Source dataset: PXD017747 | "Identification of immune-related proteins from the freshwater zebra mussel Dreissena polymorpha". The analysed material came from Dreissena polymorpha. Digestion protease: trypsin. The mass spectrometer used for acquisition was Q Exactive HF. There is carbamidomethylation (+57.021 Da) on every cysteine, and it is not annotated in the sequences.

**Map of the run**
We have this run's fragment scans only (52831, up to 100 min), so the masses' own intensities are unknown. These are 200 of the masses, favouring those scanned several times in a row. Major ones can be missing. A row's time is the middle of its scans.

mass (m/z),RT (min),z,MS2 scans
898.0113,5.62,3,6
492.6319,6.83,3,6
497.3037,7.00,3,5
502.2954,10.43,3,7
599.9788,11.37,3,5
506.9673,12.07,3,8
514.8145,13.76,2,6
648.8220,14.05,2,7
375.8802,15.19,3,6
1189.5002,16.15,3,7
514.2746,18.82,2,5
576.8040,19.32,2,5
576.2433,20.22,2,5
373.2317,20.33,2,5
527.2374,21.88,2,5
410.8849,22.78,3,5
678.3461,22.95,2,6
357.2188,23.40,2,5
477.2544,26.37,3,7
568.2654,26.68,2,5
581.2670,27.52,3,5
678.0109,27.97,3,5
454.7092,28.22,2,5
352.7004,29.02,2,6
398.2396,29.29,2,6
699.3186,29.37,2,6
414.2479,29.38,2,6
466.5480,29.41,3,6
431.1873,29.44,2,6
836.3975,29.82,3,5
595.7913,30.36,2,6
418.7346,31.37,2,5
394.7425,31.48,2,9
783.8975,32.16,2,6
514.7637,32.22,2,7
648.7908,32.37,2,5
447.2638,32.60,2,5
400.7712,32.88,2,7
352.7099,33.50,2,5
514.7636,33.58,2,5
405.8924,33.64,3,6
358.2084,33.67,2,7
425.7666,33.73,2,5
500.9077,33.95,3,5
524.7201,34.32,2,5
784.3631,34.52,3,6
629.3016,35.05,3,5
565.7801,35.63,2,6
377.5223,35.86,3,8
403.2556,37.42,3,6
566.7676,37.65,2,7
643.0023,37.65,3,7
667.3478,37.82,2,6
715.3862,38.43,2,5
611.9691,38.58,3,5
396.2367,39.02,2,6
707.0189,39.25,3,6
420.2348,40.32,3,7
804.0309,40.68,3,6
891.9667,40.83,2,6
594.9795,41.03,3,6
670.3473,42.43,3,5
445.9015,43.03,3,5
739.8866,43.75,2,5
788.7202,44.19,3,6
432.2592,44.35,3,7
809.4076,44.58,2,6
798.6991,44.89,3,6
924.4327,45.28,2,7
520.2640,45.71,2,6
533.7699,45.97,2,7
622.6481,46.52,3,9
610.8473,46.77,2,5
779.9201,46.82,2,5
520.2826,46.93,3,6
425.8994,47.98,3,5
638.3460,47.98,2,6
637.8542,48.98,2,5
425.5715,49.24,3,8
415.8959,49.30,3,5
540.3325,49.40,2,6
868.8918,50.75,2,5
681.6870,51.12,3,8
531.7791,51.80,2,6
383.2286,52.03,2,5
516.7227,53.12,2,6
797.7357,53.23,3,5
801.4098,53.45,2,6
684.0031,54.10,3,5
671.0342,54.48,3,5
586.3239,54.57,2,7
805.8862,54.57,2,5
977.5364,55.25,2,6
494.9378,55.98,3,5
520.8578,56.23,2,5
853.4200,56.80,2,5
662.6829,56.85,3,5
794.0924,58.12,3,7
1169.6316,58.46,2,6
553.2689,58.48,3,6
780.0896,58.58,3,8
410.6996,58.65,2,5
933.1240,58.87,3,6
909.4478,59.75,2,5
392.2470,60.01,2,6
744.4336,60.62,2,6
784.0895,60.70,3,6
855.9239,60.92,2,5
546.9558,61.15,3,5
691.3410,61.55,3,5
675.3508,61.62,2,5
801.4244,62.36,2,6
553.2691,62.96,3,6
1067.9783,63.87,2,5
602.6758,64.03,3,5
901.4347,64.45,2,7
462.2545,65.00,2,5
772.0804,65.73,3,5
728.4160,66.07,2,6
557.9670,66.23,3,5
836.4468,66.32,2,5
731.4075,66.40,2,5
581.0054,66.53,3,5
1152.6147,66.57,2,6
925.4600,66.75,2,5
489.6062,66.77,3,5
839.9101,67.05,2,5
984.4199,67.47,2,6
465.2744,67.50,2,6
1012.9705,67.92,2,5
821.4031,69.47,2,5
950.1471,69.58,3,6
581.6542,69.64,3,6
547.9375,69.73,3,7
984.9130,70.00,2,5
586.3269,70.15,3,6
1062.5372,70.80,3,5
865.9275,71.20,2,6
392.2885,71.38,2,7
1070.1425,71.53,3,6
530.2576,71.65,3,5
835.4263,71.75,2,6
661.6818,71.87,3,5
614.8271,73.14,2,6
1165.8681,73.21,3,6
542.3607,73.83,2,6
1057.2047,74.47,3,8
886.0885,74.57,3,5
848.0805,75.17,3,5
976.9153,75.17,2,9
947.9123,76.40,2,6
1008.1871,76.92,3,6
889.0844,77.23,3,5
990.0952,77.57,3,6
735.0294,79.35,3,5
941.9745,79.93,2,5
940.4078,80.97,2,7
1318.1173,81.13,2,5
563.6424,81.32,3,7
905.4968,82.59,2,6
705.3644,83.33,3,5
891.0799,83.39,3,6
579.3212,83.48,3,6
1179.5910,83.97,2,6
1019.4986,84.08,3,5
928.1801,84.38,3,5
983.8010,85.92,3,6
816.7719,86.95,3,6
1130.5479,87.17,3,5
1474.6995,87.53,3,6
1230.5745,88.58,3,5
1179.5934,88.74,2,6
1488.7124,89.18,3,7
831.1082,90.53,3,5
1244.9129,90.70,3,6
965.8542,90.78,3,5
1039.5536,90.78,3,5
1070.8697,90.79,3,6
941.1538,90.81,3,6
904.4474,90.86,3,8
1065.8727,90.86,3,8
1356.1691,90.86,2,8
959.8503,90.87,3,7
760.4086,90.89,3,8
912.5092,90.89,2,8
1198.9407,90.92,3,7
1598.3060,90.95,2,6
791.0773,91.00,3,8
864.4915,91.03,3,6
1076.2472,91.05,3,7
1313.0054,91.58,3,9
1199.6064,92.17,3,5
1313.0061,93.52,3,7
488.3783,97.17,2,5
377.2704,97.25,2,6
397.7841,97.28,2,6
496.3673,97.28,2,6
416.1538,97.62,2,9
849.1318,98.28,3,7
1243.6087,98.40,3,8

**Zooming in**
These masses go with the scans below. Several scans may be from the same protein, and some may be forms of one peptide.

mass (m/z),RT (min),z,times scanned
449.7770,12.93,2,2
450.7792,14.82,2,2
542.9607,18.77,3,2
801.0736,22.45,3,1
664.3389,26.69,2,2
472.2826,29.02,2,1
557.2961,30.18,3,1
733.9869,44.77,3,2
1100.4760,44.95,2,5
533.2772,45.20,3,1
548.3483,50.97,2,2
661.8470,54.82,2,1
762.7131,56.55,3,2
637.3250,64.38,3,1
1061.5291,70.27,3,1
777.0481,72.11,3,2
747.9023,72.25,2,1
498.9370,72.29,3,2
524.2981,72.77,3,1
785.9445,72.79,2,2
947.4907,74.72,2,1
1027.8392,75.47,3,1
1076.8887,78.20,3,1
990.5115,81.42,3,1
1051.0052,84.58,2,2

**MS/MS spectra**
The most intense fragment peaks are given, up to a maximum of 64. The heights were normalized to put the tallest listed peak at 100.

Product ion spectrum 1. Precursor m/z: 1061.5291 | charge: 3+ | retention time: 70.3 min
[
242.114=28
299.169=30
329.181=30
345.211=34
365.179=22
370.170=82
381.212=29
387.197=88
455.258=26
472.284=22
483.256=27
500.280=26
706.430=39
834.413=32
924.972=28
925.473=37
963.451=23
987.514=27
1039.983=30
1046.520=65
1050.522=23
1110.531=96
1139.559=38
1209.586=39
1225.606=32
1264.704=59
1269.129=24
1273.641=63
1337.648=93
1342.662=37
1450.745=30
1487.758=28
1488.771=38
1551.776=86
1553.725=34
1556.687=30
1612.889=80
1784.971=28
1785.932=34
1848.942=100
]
Labelled peaks: y7 (834.41), y8 (963.45), y9 (1110.53), y10 (1209.59), y11 (1337.65), y12 (1450.75), y13 (1551.78), y16 (1848.94), y16^2+ (924.97), b3 (387.20), b4 (500.28), y9-CH4SO (1046.52), y11-CH4SO (1273.64), b2-NH3 (242.11), b3-NH3 (370.17), b4-NH3 (483.26), a4 (472.28), internal-SQI (329.18), y16^2+ isotope (925.47)
Leading candidate: K(carb)SQIFSTAADNQPTVTIQVFEGERPM(ox)TK
Reliability: 20%
Other candidates: (carb)-KSQIFSTAADNQPTVTIQVFEGERPM(ox)TK (confidence 15%); none of these (confidence 65%)
Protein: Uncharacterized protein (DPMN_156142, A0A9D4FP92), if the peptide is right

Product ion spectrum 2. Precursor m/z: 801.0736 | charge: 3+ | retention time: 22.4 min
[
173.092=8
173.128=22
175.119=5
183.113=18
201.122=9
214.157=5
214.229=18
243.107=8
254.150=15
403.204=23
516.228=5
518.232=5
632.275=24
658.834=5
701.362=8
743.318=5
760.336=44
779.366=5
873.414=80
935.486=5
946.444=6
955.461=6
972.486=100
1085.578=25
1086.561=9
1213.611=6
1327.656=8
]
Labelled peaks: y1 (175.12), y3 (403.20), y4 (518.23), y5 (632.28), y6 (760.34), y7 (873.41), y8 (972.49), y9 (1085.58), y10 (1213.61), y11 (1327.66), b2 (201.12), b5 (516.23), b10 (946.44), b13^2+ (658.83), y6-NH3 (743.32), y8-NH3 (955.46), b2-H2O (183.11), b3-H2O (254.15), a2 (173.13), internal-TA (173.09), internal-NQ (243.11)
Leading candidate: VTAEDKGTGSKNQIVIQNDNNR
Reliability: 99%
Protein: Uncharacterized protein (DPMN_156142, A0A9D4FP92)

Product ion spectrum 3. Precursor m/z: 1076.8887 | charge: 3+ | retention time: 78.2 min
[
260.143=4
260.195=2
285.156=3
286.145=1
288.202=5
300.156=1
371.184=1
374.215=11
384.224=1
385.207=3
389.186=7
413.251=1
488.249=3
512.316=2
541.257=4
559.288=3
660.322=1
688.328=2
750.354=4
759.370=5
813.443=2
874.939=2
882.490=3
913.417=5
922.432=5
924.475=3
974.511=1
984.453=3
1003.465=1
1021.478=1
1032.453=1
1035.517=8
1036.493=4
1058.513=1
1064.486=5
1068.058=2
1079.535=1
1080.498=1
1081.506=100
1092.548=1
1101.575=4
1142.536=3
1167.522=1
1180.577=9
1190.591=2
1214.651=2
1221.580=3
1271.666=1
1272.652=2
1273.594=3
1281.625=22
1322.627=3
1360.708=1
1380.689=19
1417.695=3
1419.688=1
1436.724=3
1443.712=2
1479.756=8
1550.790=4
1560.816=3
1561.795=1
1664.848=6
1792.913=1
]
Labelled peaks: y3 (374.22), y6 (750.35), y7 (913.42), y8 (984.45), y9 (1081.51), y9^2+ (541.26), y10 (1180.58), y11 (1281.63), y12 (1380.69), y13 (1479.76), y14 (1550.79), y15 (1664.85), y16 (1792.91), b2 (260.14), b3 (389.19), b4 (488.25), b5 (559.29), b6 (688.33), b7 (759.37), b8 (922.43), b9 (1035.52), b10 (1092.55), b11 (1221.58), b12 (1322.63), b16^2+ (874.94), b17^2+ (924.48), y9-NH3 (1064.49), b7-H2O^2+ (371.18), b13-H2O (1417.70), internal-NAV (285.16), internal-EVA (300.16), internal-NAVV (384.22), internal-KNAV (413.25)
Leading candidate: MKEVAEAYLGETIKNAVVTVPAYFNDAQR picked at isotope +1
Reliability: 99%
Protein: Uncharacterized protein (DPMN_156142, A0A9D4FP92)

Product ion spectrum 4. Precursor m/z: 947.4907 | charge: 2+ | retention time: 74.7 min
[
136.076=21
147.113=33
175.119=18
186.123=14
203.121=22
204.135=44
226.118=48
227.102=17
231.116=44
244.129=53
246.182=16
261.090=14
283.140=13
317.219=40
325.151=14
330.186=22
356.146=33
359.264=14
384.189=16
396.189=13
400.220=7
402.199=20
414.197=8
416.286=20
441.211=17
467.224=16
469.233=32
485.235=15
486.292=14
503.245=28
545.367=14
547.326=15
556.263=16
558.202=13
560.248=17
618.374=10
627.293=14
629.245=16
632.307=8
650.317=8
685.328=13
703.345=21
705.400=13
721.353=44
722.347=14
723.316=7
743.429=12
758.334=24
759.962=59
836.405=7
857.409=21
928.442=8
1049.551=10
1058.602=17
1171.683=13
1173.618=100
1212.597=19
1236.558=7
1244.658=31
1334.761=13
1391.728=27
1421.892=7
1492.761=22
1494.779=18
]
Labelled peaks: y1 (147.11), y2 (204.14), y3 (317.22), y4 (416.29), y5 (547.33), y7 (705.40), y11 (1173.62), y12 (1244.66), y13 (1391.73), y14 (1492.76), b4 (402.20), b5 (503.25), b6 (650.32), b7 (721.35), y2-H2O (186.12), b4-H2O (384.19), b5-H2O (485.24), b6-H2O (632.31), b7-H2O (703.35), internal-PEE (356.15), internal-PEEI (469.23), internal-PEEIS (556.26)
Leading candidate: GTDKTFAPEEISAMVLGK
Reliability: 90%
Protein: Uncharacterized protein (DPMN_156142, A0A9D4FP92)

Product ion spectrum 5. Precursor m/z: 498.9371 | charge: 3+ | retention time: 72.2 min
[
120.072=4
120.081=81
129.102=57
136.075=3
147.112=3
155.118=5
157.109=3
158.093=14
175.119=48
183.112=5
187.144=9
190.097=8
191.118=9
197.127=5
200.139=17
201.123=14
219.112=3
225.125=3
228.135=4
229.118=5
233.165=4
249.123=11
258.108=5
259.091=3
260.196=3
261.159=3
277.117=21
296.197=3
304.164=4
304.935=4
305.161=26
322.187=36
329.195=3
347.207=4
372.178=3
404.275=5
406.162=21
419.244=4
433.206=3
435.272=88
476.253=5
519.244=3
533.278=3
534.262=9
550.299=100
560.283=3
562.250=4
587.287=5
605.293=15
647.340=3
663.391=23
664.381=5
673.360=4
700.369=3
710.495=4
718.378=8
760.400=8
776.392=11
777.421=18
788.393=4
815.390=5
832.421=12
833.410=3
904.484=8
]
Labelled peaks: y1 (175.12), y2 (322.19), y3 (435.27), y4 (550.30), y6 (777.42), b2 (200.14), b3 (347.21), b4 (476.25), b5 (605.29), b6 (718.38), b7 (832.42), y1-H2O (157.11), y1-NH3 (158.09), y2-NH3 (305.16), y6-NH3 (760.40), b2-NH3 (183.11), b3-H2O (329.20), b5-H2O (587.29), b6-H2O (700.37), b7-NH3 (815.39), internal-ID-CO (201.12), internal-LN (228.14), internal-ID (229.12), internal-LF-CO (233.17), internal-FE-CO (249.12), internal-EE (259.09), internal-LF (261.16), internal-FE (277.12), internal-EEL (372.18), internal-FEE (406.16), internal-FEEL (519.24), imm(F) (120.08)
Leading candidate: AKFEELNIDLFR
Reliability: 99%
Protein: Uncharacterized protein (DPMN_156142, A0A9D4FP92)

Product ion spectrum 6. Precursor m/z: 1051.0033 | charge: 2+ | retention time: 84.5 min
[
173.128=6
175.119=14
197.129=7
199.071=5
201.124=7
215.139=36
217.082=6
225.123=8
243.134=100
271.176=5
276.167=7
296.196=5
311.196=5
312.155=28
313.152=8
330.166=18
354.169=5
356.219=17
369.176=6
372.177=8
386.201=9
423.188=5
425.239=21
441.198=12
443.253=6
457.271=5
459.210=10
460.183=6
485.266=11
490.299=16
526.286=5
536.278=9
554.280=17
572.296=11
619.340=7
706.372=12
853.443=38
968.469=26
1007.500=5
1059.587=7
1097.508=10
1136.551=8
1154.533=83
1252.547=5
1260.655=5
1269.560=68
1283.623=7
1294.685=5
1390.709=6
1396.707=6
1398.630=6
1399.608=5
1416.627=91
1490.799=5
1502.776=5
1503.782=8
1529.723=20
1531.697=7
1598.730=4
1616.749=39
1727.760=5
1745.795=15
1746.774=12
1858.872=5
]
Labelled peaks: y1 (175.12), y2 (276.17), y4 (490.30), y5 (619.34), y6 (706.37), y7 (853.44), y8 (968.47), y9 (1097.51), y10 (1154.53), y11 (1269.56), y12 (1416.63), y13 (1529.72), y14 (1616.75), y15 (1745.80), y16 (1858.87), b2 (243.13), b3 (356.22), b4 (485.27), b5 (572.30), y12-H2O (1398.63), y12-NH3 (1399.61), y14-H2O (1598.73), b2-H2O (225.12), b5-H2O (554.28), a2 (215.14), internal-SL-CO (173.13), internal-ES-H2O (199.07), internal-SL (201.12), internal-ES (217.08), internal-IES-H2O (312.16), internal-IES (330.17), internal-EIE-H2O (354.17), internal-EIE (372.18), internal-IESL (443.25), internal-EIES (459.21)
Leading candidate: IEIESLFDGEDFSETLTR
Reliability: 99%
Protein: Uncharacterized protein (DPMN_156142, A0A9D4FP92)

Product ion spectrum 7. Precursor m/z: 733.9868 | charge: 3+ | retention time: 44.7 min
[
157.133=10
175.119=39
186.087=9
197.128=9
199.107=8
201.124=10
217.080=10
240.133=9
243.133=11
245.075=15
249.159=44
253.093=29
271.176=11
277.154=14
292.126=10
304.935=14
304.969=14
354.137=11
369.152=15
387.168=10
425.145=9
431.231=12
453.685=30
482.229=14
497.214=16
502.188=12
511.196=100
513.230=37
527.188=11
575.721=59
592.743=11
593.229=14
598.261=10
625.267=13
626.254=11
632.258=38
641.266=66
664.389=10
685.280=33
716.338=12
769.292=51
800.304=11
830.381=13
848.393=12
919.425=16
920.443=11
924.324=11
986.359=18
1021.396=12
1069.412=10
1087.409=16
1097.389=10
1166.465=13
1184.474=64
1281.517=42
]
Labelled peaks: y4 (513.23), y6 (685.28), y7 (800.30), y9 (986.36), y10 (1087.41), y11 (1184.47), y11^2+ (592.74), y12 (1281.52), y12^2+ (641.27), b2 (277.15), b10 (848.39), b11 (919.43), y2-H2O (243.13), y10-H2O (1069.41), y11-H2O (1166.47), y12-H2O^2+ (632.26), b8-H2O (716.34), b10-H2O (830.38), a2 (249.16), internal-QG (186.09), internal-PT (199.11), internal-ED-CO (217.08), internal-ED (245.08), internal-DH (253.09), internal-YQ (292.13)
Leading candidate: LYQGAGGSGGAPPTGEDGDHDEL
Reliability: 90%
Protein: Uncharacterized protein (DPMN_156142, A0A9D4FP92)

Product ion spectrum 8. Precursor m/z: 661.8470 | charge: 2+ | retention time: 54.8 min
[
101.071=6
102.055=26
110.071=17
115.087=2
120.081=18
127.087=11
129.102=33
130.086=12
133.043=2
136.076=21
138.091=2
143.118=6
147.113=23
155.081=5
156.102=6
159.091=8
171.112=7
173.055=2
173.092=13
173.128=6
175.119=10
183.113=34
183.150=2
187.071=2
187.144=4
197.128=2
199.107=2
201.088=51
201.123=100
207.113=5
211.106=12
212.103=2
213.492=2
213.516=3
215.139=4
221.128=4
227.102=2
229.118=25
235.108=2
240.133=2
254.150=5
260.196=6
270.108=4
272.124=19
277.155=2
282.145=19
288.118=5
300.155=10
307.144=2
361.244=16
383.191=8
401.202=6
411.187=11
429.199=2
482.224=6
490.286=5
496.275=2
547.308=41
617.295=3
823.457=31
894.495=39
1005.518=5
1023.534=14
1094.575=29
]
Labelled peaks: y1 (147.11), y2 (260.20), y3 (361.24), y4 (490.29), y5 (547.31), y7 (823.46), y8 (894.50), y9 (1023.53), y10 (1094.58), b2 (229.12), b3 (300.16), b4 (429.20), y1-H2O (129.10), y1-NH3 (130.09), y9-H2O (1005.52), b2-H2O (211.11), b3-H2O (282.15), b4-H2O (411.19), b5-H2O (482.22), a1 (102.06), a2 (201.12), a4 (401.20), internal-VA-CO (143.12), internal-VA (171.11), internal-AE-CO (173.09), internal-GE (187.07), internal-TI-CO (187.14), internal-TI-H2O (197.13), internal-AE (201.09), internal-AY-CO (207.11), internal-TI (215.14), internal-AY (235.11), internal-GET-H2O (270.11), internal-AEA (272.12), internal-YL (277.16), internal-GET (288.12), imm(Y) (136.08)
Leading candidate: EVAEAYLGETIK
Reliability: 99%
Protein: Uncharacterized protein (DPMN_156142, A0A9D4FP92)

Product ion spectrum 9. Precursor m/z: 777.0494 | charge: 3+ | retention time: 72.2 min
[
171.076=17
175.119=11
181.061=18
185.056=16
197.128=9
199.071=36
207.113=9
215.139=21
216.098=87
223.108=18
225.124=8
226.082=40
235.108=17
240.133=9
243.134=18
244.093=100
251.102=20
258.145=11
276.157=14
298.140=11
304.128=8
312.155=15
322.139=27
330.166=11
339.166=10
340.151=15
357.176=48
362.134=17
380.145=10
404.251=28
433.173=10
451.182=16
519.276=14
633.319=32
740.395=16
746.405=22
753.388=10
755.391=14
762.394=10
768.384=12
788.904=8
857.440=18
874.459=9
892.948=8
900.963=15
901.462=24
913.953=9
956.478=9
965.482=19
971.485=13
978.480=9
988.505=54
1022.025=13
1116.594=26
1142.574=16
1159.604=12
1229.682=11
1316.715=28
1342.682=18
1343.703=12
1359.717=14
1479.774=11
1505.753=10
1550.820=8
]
Labelled peaks: nothing assigned
Leading candidate: unidentified

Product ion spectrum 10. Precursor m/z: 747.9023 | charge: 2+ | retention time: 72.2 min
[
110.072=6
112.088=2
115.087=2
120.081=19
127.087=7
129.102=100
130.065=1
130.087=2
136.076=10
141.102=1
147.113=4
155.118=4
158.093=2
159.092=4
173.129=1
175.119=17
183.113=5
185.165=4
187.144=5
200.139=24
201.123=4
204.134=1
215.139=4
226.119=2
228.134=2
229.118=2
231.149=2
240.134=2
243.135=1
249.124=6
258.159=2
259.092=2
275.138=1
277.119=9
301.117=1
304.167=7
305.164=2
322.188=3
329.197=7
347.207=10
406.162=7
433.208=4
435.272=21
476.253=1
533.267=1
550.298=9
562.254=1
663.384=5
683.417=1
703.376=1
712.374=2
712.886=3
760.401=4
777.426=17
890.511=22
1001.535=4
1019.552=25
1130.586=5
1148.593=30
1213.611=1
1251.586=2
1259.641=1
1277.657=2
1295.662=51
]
Same neutral mass as scan 5, in a different charge state and at about the same time. The peaks in common include scan 5's b2, b3, b4, y1, y2, y3, y4 and y6.
Labelled peaks: y1 (175.12), y2 (322.19), y3 (435.27), y4 (550.30), y5 (663.38), y6 (777.43), y7 (890.51), y8 (1019.55), y9 (1148.59), y10 (1295.66), b2 (200.14), b3 (347.21), b4 (476.25), y1-NH3 (158.09), y2-NH3 (305.16), y4-NH3 (533.27), y6-NH3 (760.40), y8-H2O (1001.54), y9-H2O (1130.59), y10-H2O (1277.66), y11-H2O^2+ (703.38), b2-NH3 (183.11), b3-H2O (329.20), internal-ID-CO (201.12), internal-EL-CO (215.14), internal-LN (228.13), internal-ID (229.12), internal-EL (243.14), internal-FE-CO (249.12), internal-EE (259.09), internal-FE (277.12), internal-FEE (406.16), imm(R-NH3) (112.09), imm(F) (120.08)
Leading candidate: AKFEELNIDLFR
Reliability: 99%
Protein: Uncharacterized protein (DPMN_156142, A0A9D4FP92)

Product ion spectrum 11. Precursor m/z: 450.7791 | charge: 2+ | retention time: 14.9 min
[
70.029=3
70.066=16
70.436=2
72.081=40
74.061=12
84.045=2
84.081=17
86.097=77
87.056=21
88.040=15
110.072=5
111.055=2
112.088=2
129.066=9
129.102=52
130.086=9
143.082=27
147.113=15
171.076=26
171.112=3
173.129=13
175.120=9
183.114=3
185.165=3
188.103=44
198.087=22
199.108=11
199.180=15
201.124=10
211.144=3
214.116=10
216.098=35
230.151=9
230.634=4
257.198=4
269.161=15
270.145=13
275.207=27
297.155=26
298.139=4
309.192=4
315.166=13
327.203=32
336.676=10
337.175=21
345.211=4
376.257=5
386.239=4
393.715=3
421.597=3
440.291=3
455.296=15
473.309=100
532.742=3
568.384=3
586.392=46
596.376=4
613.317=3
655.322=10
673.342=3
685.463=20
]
Labelled peaks: y1 (147.11), y2 (275.21), y3 (376.26), y4 (473.31), y5 (586.39), y6 (685.46), b2 (216.10), b3 (315.17), y1-H2O (129.10), y1-NH3 (130.09), y2-H2O (257.20), y4-H2O (455.30), y5-H2O (568.38), b2-H2O (198.09), b3-H2O (297.16), b3-NH3 (298.14), a1 (87.06), a2 (188.10), internal-PT-CO (171.11), internal-TV-CO (173.13), internal-TV-H2O (183.11), internal-PT (199.11), internal-TV (201.12), internal-IP (211.14), internal-TK (230.15), internal-PTK-H2O (309.19), internal-PTK (327.20), imm(P) (70.07), imm(V) (72.08), imm(T) (74.06), imm(K-NH3) (84.08), imm(L/I) (86.10)
Leading candidate: NTVIPTKK
Reliability: 99%
Protein: Uncharacterized protein (DPMN_156142, A0A9D4FP92)

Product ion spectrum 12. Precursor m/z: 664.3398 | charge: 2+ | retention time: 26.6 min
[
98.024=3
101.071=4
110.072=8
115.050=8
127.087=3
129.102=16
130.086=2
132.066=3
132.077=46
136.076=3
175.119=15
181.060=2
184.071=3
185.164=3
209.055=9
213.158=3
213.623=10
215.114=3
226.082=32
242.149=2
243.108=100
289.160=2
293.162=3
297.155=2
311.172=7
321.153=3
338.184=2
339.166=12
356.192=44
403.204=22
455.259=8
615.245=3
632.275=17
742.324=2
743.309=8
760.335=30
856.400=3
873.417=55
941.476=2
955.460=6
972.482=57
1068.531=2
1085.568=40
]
Against scan 2, the neutral mass is about 1073.53 Da lighter. The peaks in common include scan 2's y1, y3, y5, y6, y7, y8 and y9.
Labelled peaks: y1 (175.12), y2 (289.16), y3 (403.20), y5 (632.28), y6 (760.34), y7 (873.42), y8 (972.48), y9 (1085.57), b2 (243.11), b3 (356.19), b4 (455.26), y5-NH3 (615.25), y6-H2O (742.32), y6-NH3 (743.31), y8-NH3 (955.46), b2-NH3 (226.08), b3-H2O (338.18), b3-NH3 (339.17), a2 (215.11), internal-IV-CO (185.16), internal-IV (213.16), internal-QI (242.15), imm(Q) (101.07)
Leading candidate: NQIVIQNDNNR
Reliability: 99%
Protein: Uncharacterized protein (DPMN_156142, A0A9D4FP92)

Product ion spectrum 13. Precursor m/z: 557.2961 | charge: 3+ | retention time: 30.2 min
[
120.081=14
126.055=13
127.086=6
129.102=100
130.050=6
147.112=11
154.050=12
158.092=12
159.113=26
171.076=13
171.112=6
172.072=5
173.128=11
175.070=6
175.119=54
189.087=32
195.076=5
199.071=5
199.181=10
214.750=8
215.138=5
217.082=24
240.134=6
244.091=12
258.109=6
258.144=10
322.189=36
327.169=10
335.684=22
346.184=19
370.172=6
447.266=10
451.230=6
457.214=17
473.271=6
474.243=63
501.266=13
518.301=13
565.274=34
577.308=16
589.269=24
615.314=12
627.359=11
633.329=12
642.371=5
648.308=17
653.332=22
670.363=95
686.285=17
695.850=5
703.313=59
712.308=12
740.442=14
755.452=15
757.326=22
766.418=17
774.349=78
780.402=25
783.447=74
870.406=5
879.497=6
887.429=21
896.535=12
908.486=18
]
Labelled peaks: y1 (175.12), y3 (346.18), y4 (474.24), y5 (589.27), y6 (703.31), y7 (774.35), y8 (887.43), b5 (670.36), b5^2+ (335.68), b6 (783.45), b7 (896.54), y1-NH3 (158.09), y4-NH3 (457.21), y6-NH3 (686.29), y7-NH3 (757.33), y8-NH3 (870.41), b5-NH3 (653.33), b5-NH3^2+ (327.17), b6-NH3 (766.42), b7-NH3 (879.50), a5 (642.37), a6 (755.45), internal-GN (172.07), internal-DQ (244.09)
Leading candidate: NK(carb)RVEIIANDQGNR
Reliability: 90%
Protein: Uncharacterized protein (DPMN_156142, A0A9D4FP92)

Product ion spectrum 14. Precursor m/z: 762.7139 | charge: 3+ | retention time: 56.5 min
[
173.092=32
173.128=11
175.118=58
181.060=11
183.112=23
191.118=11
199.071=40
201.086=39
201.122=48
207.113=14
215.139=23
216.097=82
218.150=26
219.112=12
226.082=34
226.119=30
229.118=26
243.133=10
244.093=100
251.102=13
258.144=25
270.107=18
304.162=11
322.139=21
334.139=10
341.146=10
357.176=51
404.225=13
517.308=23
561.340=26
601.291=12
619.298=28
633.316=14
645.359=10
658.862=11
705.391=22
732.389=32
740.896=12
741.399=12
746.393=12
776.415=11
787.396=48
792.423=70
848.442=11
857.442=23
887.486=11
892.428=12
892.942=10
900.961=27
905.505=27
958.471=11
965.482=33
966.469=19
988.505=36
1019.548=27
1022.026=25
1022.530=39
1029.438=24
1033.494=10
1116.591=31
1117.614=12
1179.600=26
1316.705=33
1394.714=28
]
Labelled peaks: y5 (633.32), y6 (746.39), y8 (988.51), y9 (1116.59), y11 (1316.71), y11^2+ (658.86), y14^2+ (857.44), y15^2+ (900.96), y16^2+ (965.48), y17^2+ (1022.03), b2 (244.09), b3 (357.18), y2-H2O (258.14), y14-H2O^2+ (848.44), b2-H2O (226.08), a2 (216.10), internal-SYA (322.14), y17^2+ isotope (1022.53)
Leading candidate: NELESYAYSLKNQINDKEK
Reliability: 99%
Protein: Uncharacterized protein (DPMN_156142, A0A9D4FP92)

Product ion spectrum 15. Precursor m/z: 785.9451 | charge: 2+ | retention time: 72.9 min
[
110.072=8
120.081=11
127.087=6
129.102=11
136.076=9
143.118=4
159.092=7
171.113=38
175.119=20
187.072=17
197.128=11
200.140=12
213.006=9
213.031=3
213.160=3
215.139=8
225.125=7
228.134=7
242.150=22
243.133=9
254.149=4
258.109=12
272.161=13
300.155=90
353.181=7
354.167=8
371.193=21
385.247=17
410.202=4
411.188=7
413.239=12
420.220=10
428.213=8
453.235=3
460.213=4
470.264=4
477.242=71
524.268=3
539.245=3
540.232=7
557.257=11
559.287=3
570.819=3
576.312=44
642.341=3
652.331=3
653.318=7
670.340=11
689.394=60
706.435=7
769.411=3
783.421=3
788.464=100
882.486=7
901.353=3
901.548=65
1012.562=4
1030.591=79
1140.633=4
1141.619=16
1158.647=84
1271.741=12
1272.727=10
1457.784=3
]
Labelled peaks: y1 (175.12), y4 (420.22), y5 (477.24), y6 (576.31), y7 (689.39), y8 (788.46), y9 (901.55), y10 (1030.59), y11 (1158.65), y12 (1271.74), y14 (1457.78), b2 (171.11), b3 (300.16), b4 (413.24), b6 (670.34), b7 (783.42), b8 (882.49), y5-NH3 (460.21), y6-NH3 (559.29), y11-H2O (1140.63), y11-NH3 (1141.62), y11-H2O^2+ (570.82), b5-NH3 (524.27), b6-H2O (652.33), b6-NH3 (653.32), a2 (143.12), a3 (272.16), a4 (385.25), a6 (642.34), internal-GE (187.07), internal-IV (213.16), internal-EI-CO (215.14), internal-EI-H2O (225.13), internal-IQ (242.15), internal-EI (243.13), internal-QE (258.11), internal-EIQ-H2O (353.18), internal-EIQ (371.19), internal-GEIQ (428.21), internal-QEIV (470.26)
Leading candidate: IGEIQEIVLVGGSTR
Reliability: 99%
Protein: Uncharacterized protein (DPMN_156142, A0A9D4FP92)

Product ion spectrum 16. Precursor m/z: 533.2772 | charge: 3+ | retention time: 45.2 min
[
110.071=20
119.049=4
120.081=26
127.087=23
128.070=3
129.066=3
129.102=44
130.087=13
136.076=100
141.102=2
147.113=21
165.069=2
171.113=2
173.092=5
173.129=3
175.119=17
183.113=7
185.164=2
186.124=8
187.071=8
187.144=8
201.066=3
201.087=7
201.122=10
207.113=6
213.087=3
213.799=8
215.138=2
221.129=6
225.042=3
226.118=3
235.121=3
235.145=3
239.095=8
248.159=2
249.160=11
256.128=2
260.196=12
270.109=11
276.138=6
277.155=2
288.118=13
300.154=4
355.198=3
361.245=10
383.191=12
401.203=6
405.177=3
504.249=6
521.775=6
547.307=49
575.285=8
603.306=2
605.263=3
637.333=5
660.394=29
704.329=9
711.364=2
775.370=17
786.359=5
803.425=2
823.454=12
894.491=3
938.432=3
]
Compared with scan 8, this peptide measures about 275.13 Da heavier. Shared peaks include that scan's y1, y2, y3, y5, y7 and y8. Shifted by that mass: scan 8's b2 to 504.25 (b4 here), b3 to 575.29 (b5 here), b4 to 704.33 (b6 here).
Labelled peaks: y1 (147.11), y2 (260.20), y3 (361.25), y5 (547.31), y6 (660.39), y7 (823.45), y8 (894.49), b2 (276.14), b3 (405.18), b4 (504.25), b5 (575.29), b6 (704.33), b7 (775.37), b8 (938.43), y1-H2O (129.10), y1-NH3 (130.09), b7-CH4SO (711.36), internal-VA (171.11), internal-AE-CO (173.09), internal-GE (187.07), internal-TI-CO (187.14), internal-AE (201.09), internal-TI (215.14), internal-YL-CO (249.16), internal-GET-H2O (270.11), internal-YL (277.16), internal-GET (288.12), internal-EVA (300.15), internal-LGET (401.20), imm(Y) (136.08)
Leading candidate: M(ox)KEVAEAYLGETIK
Reliability: 99%
Protein: Uncharacterized protein (DPMN_156142, A0A9D4FP92)

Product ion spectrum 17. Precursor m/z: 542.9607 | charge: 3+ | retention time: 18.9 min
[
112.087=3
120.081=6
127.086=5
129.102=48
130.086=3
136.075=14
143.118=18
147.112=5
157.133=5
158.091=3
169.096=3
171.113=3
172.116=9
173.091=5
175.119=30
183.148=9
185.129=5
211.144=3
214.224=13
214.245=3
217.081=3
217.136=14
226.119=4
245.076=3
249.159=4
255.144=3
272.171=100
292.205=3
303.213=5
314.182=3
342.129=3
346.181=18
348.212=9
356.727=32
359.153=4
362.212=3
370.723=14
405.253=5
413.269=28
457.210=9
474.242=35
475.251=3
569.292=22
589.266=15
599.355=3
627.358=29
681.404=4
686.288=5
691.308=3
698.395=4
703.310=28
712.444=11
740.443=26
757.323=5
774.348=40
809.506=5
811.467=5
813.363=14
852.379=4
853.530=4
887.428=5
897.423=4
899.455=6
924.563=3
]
Compared with scan 13, this peptide measures about 43.01 Da lighter. The peaks in common include scan 13's y1, y3, y4, y5, y6, y7 and y8. Moved by the same mass, divided by the ion's charge: scan 13's b5 to 627.36, b5^2+ to 314.18, b6 to 740.44, b7 to 853.53.
Labelled peaks: y1 (175.12), y3 (346.18), y4 (474.24), y5 (589.27), y6 (703.31), y7 (774.35), y8 (887.43), b5 (627.36), b5^2+ (314.18), b6 (740.44), b6^2+ (370.72), b7 (853.53), b8 (924.56), y1-NH3 (158.09), y4-NH3 (457.21), y6-NH3 (686.29), y7-NH3 (757.32), b2-NH3 (226.12), b6-NH3^2+ (362.21), a6 (712.44), imm(R-NH3) (112.09)
Leading candidate: NKRVEIIANDQGNR
Reliability: 98%
Protein: Uncharacterized protein (DPMN_156142, A0A9D4FP92)

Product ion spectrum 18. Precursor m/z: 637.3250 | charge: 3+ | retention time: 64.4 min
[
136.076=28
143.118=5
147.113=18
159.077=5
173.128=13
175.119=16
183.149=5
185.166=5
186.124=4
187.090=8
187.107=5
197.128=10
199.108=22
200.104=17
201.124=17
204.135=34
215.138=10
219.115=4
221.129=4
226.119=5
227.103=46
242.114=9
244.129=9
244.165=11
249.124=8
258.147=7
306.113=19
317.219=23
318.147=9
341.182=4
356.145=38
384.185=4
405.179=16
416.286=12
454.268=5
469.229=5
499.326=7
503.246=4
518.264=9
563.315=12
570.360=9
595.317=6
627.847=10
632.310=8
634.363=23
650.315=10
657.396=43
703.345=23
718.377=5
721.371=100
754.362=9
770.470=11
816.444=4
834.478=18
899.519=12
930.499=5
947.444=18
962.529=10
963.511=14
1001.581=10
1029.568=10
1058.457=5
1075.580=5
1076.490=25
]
Against scan 4, this peptide measures about 15.99 Da heavier. The peaks in common include scan 4's b5, b6, y1, y2, y3 and y4.
Labelled peaks: y1 (147.11), y2 (204.14), y3 (317.22), y4 (416.29), y6 (634.36), y8 (834.48), y9 (963.51), y11^2+ (595.32), b2 (159.08), b5 (503.25), b6 (650.32), b9 (947.44), b10 (1076.49), y2-H2O (186.12), y2-NH3 (187.11), y5-CH4SO (499.33), y6-CH4SO (570.36), y7-CH4SO (657.40), y9-CH4SO (899.52), y11-CH4SO^2+ (563.32), b4-H2O (384.19), b6-H2O (632.31), b7-H2O (703.35), internal-SAM(ox) (306.11), internal-AM(ox)V (318.15), internal-PEE (356.15), internal-SAM(ox)V (405.18), internal-PEEI (469.23)
Leading candidate: GTDKTFAPEEISAM(ox)VLGK
Reliability: 99%
Protein: Uncharacterized protein (DPMN_156142, A0A9D4FP92)

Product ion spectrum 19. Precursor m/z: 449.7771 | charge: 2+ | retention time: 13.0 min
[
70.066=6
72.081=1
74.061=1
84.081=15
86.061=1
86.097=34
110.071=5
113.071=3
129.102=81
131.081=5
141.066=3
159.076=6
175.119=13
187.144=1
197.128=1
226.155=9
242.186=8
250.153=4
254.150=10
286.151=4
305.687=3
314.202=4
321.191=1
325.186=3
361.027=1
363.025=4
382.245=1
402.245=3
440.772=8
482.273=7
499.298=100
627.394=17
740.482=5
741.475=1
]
Labelled peaks: y1 (175.12), y3 (402.25), y4 (499.30), y4^2+ (250.15), y5 (627.39), y5^2+ (314.20), y6 (740.48), b2 (159.08), y2-NH3 (286.15), y4-NH3 (482.27), y5-NH3^2+ (305.69), b2-H2O (141.07), b3-H2O (254.15), b4-H2O (382.25), a2 (131.08), prec-H2O^2+ (440.77), internal-PV (197.13), internal-KP (226.16), internal-LK (242.19), internal-PVQ (325.19), imm(P) (70.07), imm(V) (72.08), imm(T) (74.06), imm(K-NH3) (84.08), imm(L/I) (86.10)
Leading candidate: GTLKPVQR
Reliability: 99%
Protein: Uncharacterized protein (DPMN_156142, A0A9D4FP92)

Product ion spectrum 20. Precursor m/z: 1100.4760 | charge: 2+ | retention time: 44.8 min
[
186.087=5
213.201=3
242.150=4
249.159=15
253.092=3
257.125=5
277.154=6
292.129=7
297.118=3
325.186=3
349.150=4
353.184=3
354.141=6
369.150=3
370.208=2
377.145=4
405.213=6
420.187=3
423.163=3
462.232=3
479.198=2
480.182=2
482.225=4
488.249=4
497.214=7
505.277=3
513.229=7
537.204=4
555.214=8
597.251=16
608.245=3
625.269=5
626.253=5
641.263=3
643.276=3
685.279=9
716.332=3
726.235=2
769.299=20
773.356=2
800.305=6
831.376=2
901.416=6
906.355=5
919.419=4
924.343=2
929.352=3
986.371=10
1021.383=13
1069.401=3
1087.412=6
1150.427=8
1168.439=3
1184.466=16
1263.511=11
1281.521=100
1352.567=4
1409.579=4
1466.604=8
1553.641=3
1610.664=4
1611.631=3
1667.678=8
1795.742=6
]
Same neutral mass as scan 7, in a different charge state and at about the same time. The peaks in common include that scan's y4, y6, y7, y9, y10, y11, y12 and y12^2+.
Labelled peaks: y4 (513.23), y6 (685.28), y7 (800.31), y8 (929.35), y9 (986.37), y10 (1087.41), y11 (1184.47), y12 (1281.52), y12^2+ (641.26), y13 (1352.57), y14 (1409.58), y15 (1466.60), y16 (1553.64), y17 (1610.66), y18 (1667.68), y20 (1795.74), b2 (277.15), b3 (405.21), b4 (462.23), b11 (919.42), y10-H2O (1069.40), y12-H2O (1263.51), b8-H2O (716.33), b9-H2O (773.36), b11-H2O (901.42), a2 (249.16), internal-QG (186.09), internal-DH (253.09), internal-QGA (257.13), internal-YQ (292.13), internal-YQG (349.15), internal-PPTG (353.18), internal-YQGA (420.19), internal-PPTGE (482.23), internal-PPTGED (597.25)
Leading candidate: LYQGAGGSGGAPPTGEDGDHDEL
Reliability: 99%
Protein: Uncharacterized protein (DPMN_156142, A0A9D4FP92)

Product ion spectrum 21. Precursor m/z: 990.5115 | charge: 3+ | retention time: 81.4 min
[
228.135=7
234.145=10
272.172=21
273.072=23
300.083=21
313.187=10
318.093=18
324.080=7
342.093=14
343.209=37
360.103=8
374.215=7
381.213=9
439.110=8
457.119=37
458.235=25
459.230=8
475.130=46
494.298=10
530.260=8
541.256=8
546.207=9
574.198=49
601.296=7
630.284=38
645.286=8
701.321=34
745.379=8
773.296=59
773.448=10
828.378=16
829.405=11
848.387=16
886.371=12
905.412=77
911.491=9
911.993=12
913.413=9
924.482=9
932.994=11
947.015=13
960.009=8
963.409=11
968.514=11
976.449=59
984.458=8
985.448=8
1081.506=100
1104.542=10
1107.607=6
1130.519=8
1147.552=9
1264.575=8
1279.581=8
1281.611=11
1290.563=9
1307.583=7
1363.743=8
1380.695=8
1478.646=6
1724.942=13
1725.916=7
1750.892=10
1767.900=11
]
Labelled peaks: y3 (374.22), y7 (913.41), y8 (984.46), y9 (1081.51), y9^2+ (541.26), y11 (1281.61), y12 (1380.70), b14^2+ (745.38), b6-H2O (645.29)
Leading candidate: EVAEAYLGETIKNAVVTVPAYFNDAQR picked at isotope +1
Reliability: 80%
Other candidates: none of these (confidence 20%)
Protein: Uncharacterized protein (DPMN_156142, A0A9D4FP92), if the peptide is right

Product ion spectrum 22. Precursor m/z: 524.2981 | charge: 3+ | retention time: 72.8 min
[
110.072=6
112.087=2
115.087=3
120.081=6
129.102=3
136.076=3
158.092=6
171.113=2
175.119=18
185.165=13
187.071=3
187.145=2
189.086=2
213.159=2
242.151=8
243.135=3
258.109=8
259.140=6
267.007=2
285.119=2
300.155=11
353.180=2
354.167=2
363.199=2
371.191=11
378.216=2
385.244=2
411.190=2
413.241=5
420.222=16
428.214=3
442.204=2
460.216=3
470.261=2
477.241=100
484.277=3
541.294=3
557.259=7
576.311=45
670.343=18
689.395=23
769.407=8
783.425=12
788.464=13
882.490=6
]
The same neutral mass as scan 15, in a different charge state and at about the same time. Recurring here: that scan's b7, b8, y1, y4, y5, y6, y7 and y8.
Labelled peaks: y1 (175.12), y3 (363.20), y4 (420.22), y5 (477.24), y6 (576.31), y7 (689.40), y8 (788.46), b2 (171.11), b3 (300.16), b4 (413.24), b5 (541.29), b6 (670.34), b7 (783.43), b8 (882.49), y1-NH3 (158.09), y2-NH3 (259.14), y5-NH3 (460.22), a4 (385.24), internal-IV-CO (185.17), internal-GE (187.07), internal-ST (189.09), internal-IV (213.16), internal-IQ (242.15), internal-EI (243.14), internal-QE (258.11), internal-EIQ-H2O (353.18), internal-EIQ (371.19), internal-GEIQ (428.21), internal-QEIV (470.26), internal-IQEI (484.28), imm(R-NH3) (112.09)
Leading candidate: IGEIQEIVLVGGSTR
Reliability: 99%
Protein: Uncharacterized protein (DPMN_156142, A0A9D4FP92)

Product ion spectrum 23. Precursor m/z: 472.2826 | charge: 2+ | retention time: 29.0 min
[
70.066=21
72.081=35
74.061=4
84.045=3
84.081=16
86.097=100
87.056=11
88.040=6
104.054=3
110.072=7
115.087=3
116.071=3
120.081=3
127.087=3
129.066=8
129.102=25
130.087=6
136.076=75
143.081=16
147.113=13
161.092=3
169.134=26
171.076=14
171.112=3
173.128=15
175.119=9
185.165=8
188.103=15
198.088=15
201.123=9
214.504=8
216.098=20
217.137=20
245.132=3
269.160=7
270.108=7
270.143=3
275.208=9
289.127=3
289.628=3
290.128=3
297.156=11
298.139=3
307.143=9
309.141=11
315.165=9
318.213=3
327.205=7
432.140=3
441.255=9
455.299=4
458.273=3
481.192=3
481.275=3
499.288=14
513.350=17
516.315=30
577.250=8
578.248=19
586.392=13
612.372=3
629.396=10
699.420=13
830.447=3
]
Against scan 11, this peptide measures about 43.01 Da heavier. Shared peaks include that scan's b2, b3 and y1. Shifted by that mass: that scan's y2 to 318.21, y4 to 516.32, y5 to 629.40.
Labelled peaks: y1 (147.11), y2 (318.21), y4 (516.32), y5 (629.40), b2 (216.10), b3 (315.17), y1-H2O (129.10), y1-NH3 (130.09), y4-NH3 (499.29), y5-NH3 (612.37), b2-H2O (198.09), b3-H2O (297.16), b3-NH3 (298.14), a1 (87.06), a2 (188.10), internal-TV-CO (173.13), internal-TV (201.12), imm(P) (70.07), imm(V) (72.08), imm(T) (74.06), imm(K-NH3) (84.08), imm(L/I) (86.10)
Leading candidate: NTVIPTK(carb)K
Reliability: 85%
Other candidates: none of these (confidence 15%)
Protein: Uncharacterized protein (DPMN_156142, A0A9D4FP92)

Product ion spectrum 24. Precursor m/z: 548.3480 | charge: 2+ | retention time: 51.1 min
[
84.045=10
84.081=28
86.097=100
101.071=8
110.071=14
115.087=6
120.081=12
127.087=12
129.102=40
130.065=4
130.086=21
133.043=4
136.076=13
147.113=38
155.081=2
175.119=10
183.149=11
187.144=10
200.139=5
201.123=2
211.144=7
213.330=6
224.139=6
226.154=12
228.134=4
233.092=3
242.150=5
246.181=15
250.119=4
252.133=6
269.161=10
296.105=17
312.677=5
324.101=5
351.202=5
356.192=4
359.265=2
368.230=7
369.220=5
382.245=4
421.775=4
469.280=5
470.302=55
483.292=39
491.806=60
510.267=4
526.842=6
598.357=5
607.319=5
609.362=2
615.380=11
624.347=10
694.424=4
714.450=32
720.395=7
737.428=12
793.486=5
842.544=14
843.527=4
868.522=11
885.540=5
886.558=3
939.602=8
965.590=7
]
Labelled peaks: nothing assigned
Leading candidate: no peptide assigned

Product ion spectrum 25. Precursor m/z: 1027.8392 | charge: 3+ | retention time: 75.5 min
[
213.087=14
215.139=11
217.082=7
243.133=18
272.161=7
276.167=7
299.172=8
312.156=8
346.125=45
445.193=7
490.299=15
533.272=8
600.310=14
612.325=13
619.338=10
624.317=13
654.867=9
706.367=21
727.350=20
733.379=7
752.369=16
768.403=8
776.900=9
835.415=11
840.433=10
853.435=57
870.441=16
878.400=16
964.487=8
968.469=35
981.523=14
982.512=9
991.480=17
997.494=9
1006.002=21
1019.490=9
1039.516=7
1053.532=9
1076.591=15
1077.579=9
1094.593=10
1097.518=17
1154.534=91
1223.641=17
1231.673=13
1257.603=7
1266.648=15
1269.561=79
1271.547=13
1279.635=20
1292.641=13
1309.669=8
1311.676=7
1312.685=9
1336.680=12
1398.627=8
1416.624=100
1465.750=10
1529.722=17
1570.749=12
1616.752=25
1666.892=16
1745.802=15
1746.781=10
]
Against scan 6, this peptide measures about 980.50 Da heavier. The peaks in common include scan 6's y8, y9, y10, y11, y12, y13, y14 and y15. Shifted by that mass: that scan's b2 to 1223.64 (b11 here), b4 to 1465.75 (b13 here).
Labelled peaks: y2 (276.17), y4 (490.30), y5 (619.34), y6 (706.37), y7 (853.44), y8 (968.47), y9 (1097.52), y10 (1154.53), y11 (1269.56), y12 (1416.62), y13 (1529.72), y14 (1616.75), y15 (1745.80), b3 (272.16), b6 (624.32), b7 (752.37), b9 (981.52), b10 (1094.59), b11 (1223.64), b11^2+ (612.33), b13 (1465.75), b13^2+ (733.38), b14^2+ (776.90), b17^2+ (964.49), y12-H2O (1398.63), b8-H2O (835.42), b10-H2O (1076.59), b10-NH3 (1077.58), b14-NH3^2+ (768.40), internal-TL (215.14), internal-ES (217.08), internal-IE (243.13)
Leading candidate: ALSSQHQTKIEIESLFDGEDFSETLTR
Reliability: 99%
Protein: Uncharacterized protein (DPMN_156142, A0A9D4FP92)

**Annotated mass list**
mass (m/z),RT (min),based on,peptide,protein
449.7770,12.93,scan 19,GTLKPVQR,Uncharacterized protein (A0A9D4FP92)
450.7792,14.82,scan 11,NTVIPTKK,Uncharacterized protein (A0A9D4FP92)
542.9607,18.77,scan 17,NKRVEIIANDQGNR,Uncharacterized protein (A0A9D4FP92)
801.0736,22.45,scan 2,VTAEDKGTGSKNQIVIQNDNNR,Uncharacterized protein (A0A9D4FP92)
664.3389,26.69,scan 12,NQIVIQNDNNR,Uncharacterized protein (A0A9D4FP92)
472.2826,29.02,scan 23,NTVIPTK(carb)K,Uncharacterized protein (A0A9D4FP92)
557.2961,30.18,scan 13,NK(carb)RVEIIANDQGNR,Uncharacterized protein (A0A9D4FP92)
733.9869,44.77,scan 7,LYQGAGGSGGAPPTGEDGDHDEL,Uncharacterized protein (A0A9D4FP92)
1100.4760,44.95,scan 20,LYQGAGGSGGAPPTGEDGDHDEL,Uncharacterized protein (A0A9D4FP92)
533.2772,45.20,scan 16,M(ox)KEVAEAYLGETIK,Uncharacterized protein (A0A9D4FP92)
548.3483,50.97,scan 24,not assigned,-
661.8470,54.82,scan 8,EVAEAYLGETIK,Uncharacterized protein (A0A9D4FP92)
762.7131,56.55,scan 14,NELESYAYSLKNQINDKEK,Uncharacterized protein (A0A9D4FP92)
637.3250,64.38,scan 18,GTDKTFAPEEISAM(ox)VLGK,Uncharacterized protein (A0A9D4FP92)
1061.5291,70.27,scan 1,K(carb)SQIFSTAADNQPTVTIQVFEGERPM(ox)TK (only a guess),"Uncharacterized protein (A0A9D4FP92), if the peptide is right"
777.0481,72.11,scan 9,not assigned,-
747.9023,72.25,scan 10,AKFEELNIDLFR,Uncharacterized protein (A0A9D4FP92)
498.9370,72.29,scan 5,AKFEELNIDLFR,Uncharacterized protein (A0A9D4FP92)
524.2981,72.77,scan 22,IGEIQEIVLVGGSTR,Uncharacterized protein (A0A9D4FP92)
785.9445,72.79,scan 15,IGEIQEIVLVGGSTR,Uncharacterized protein (A0A9D4FP92)
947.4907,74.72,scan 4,GTDKTFAPEEISAMVLGK,Uncharacterized protein (A0A9D4FP92)
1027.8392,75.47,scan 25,ALSSQHQTKIEIESLFDGEDFSETLTR,Uncharacterized protein (A0A9D4FP92)
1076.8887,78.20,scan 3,MKEVAEAYLGETIKNAVVTVPAYFNDAQR picked at isotope +1,Uncharacterized protein (A0A9D4FP92)
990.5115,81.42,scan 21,EVAEAYLGETIKNAVVTVPAYFNDAQR picked at isotope +1 (uncertain),"Uncharacterized protein (A0A9D4FP92), if the peptide is right"
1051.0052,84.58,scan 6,IEIESLFDGEDFSETLTR,Uncharacterized protein (A0A9D4FP92)

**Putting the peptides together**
- Scans 2, 3, 4, 5, 6, 7, 8, 10, 11, 12, 13, 14, 15, 16, 17, 18, 19, 20, 22, 23 and 25: 15 peptides of Uncharacterized protein (DPMN_156142, A0A9D4FP92). These scans cover residues 108-121, 195-241, 358-404, 413-427, 500-507, 571-592, 623-641 and 694-716 of its 716 residues. Scans 1 and 21 may belong here too.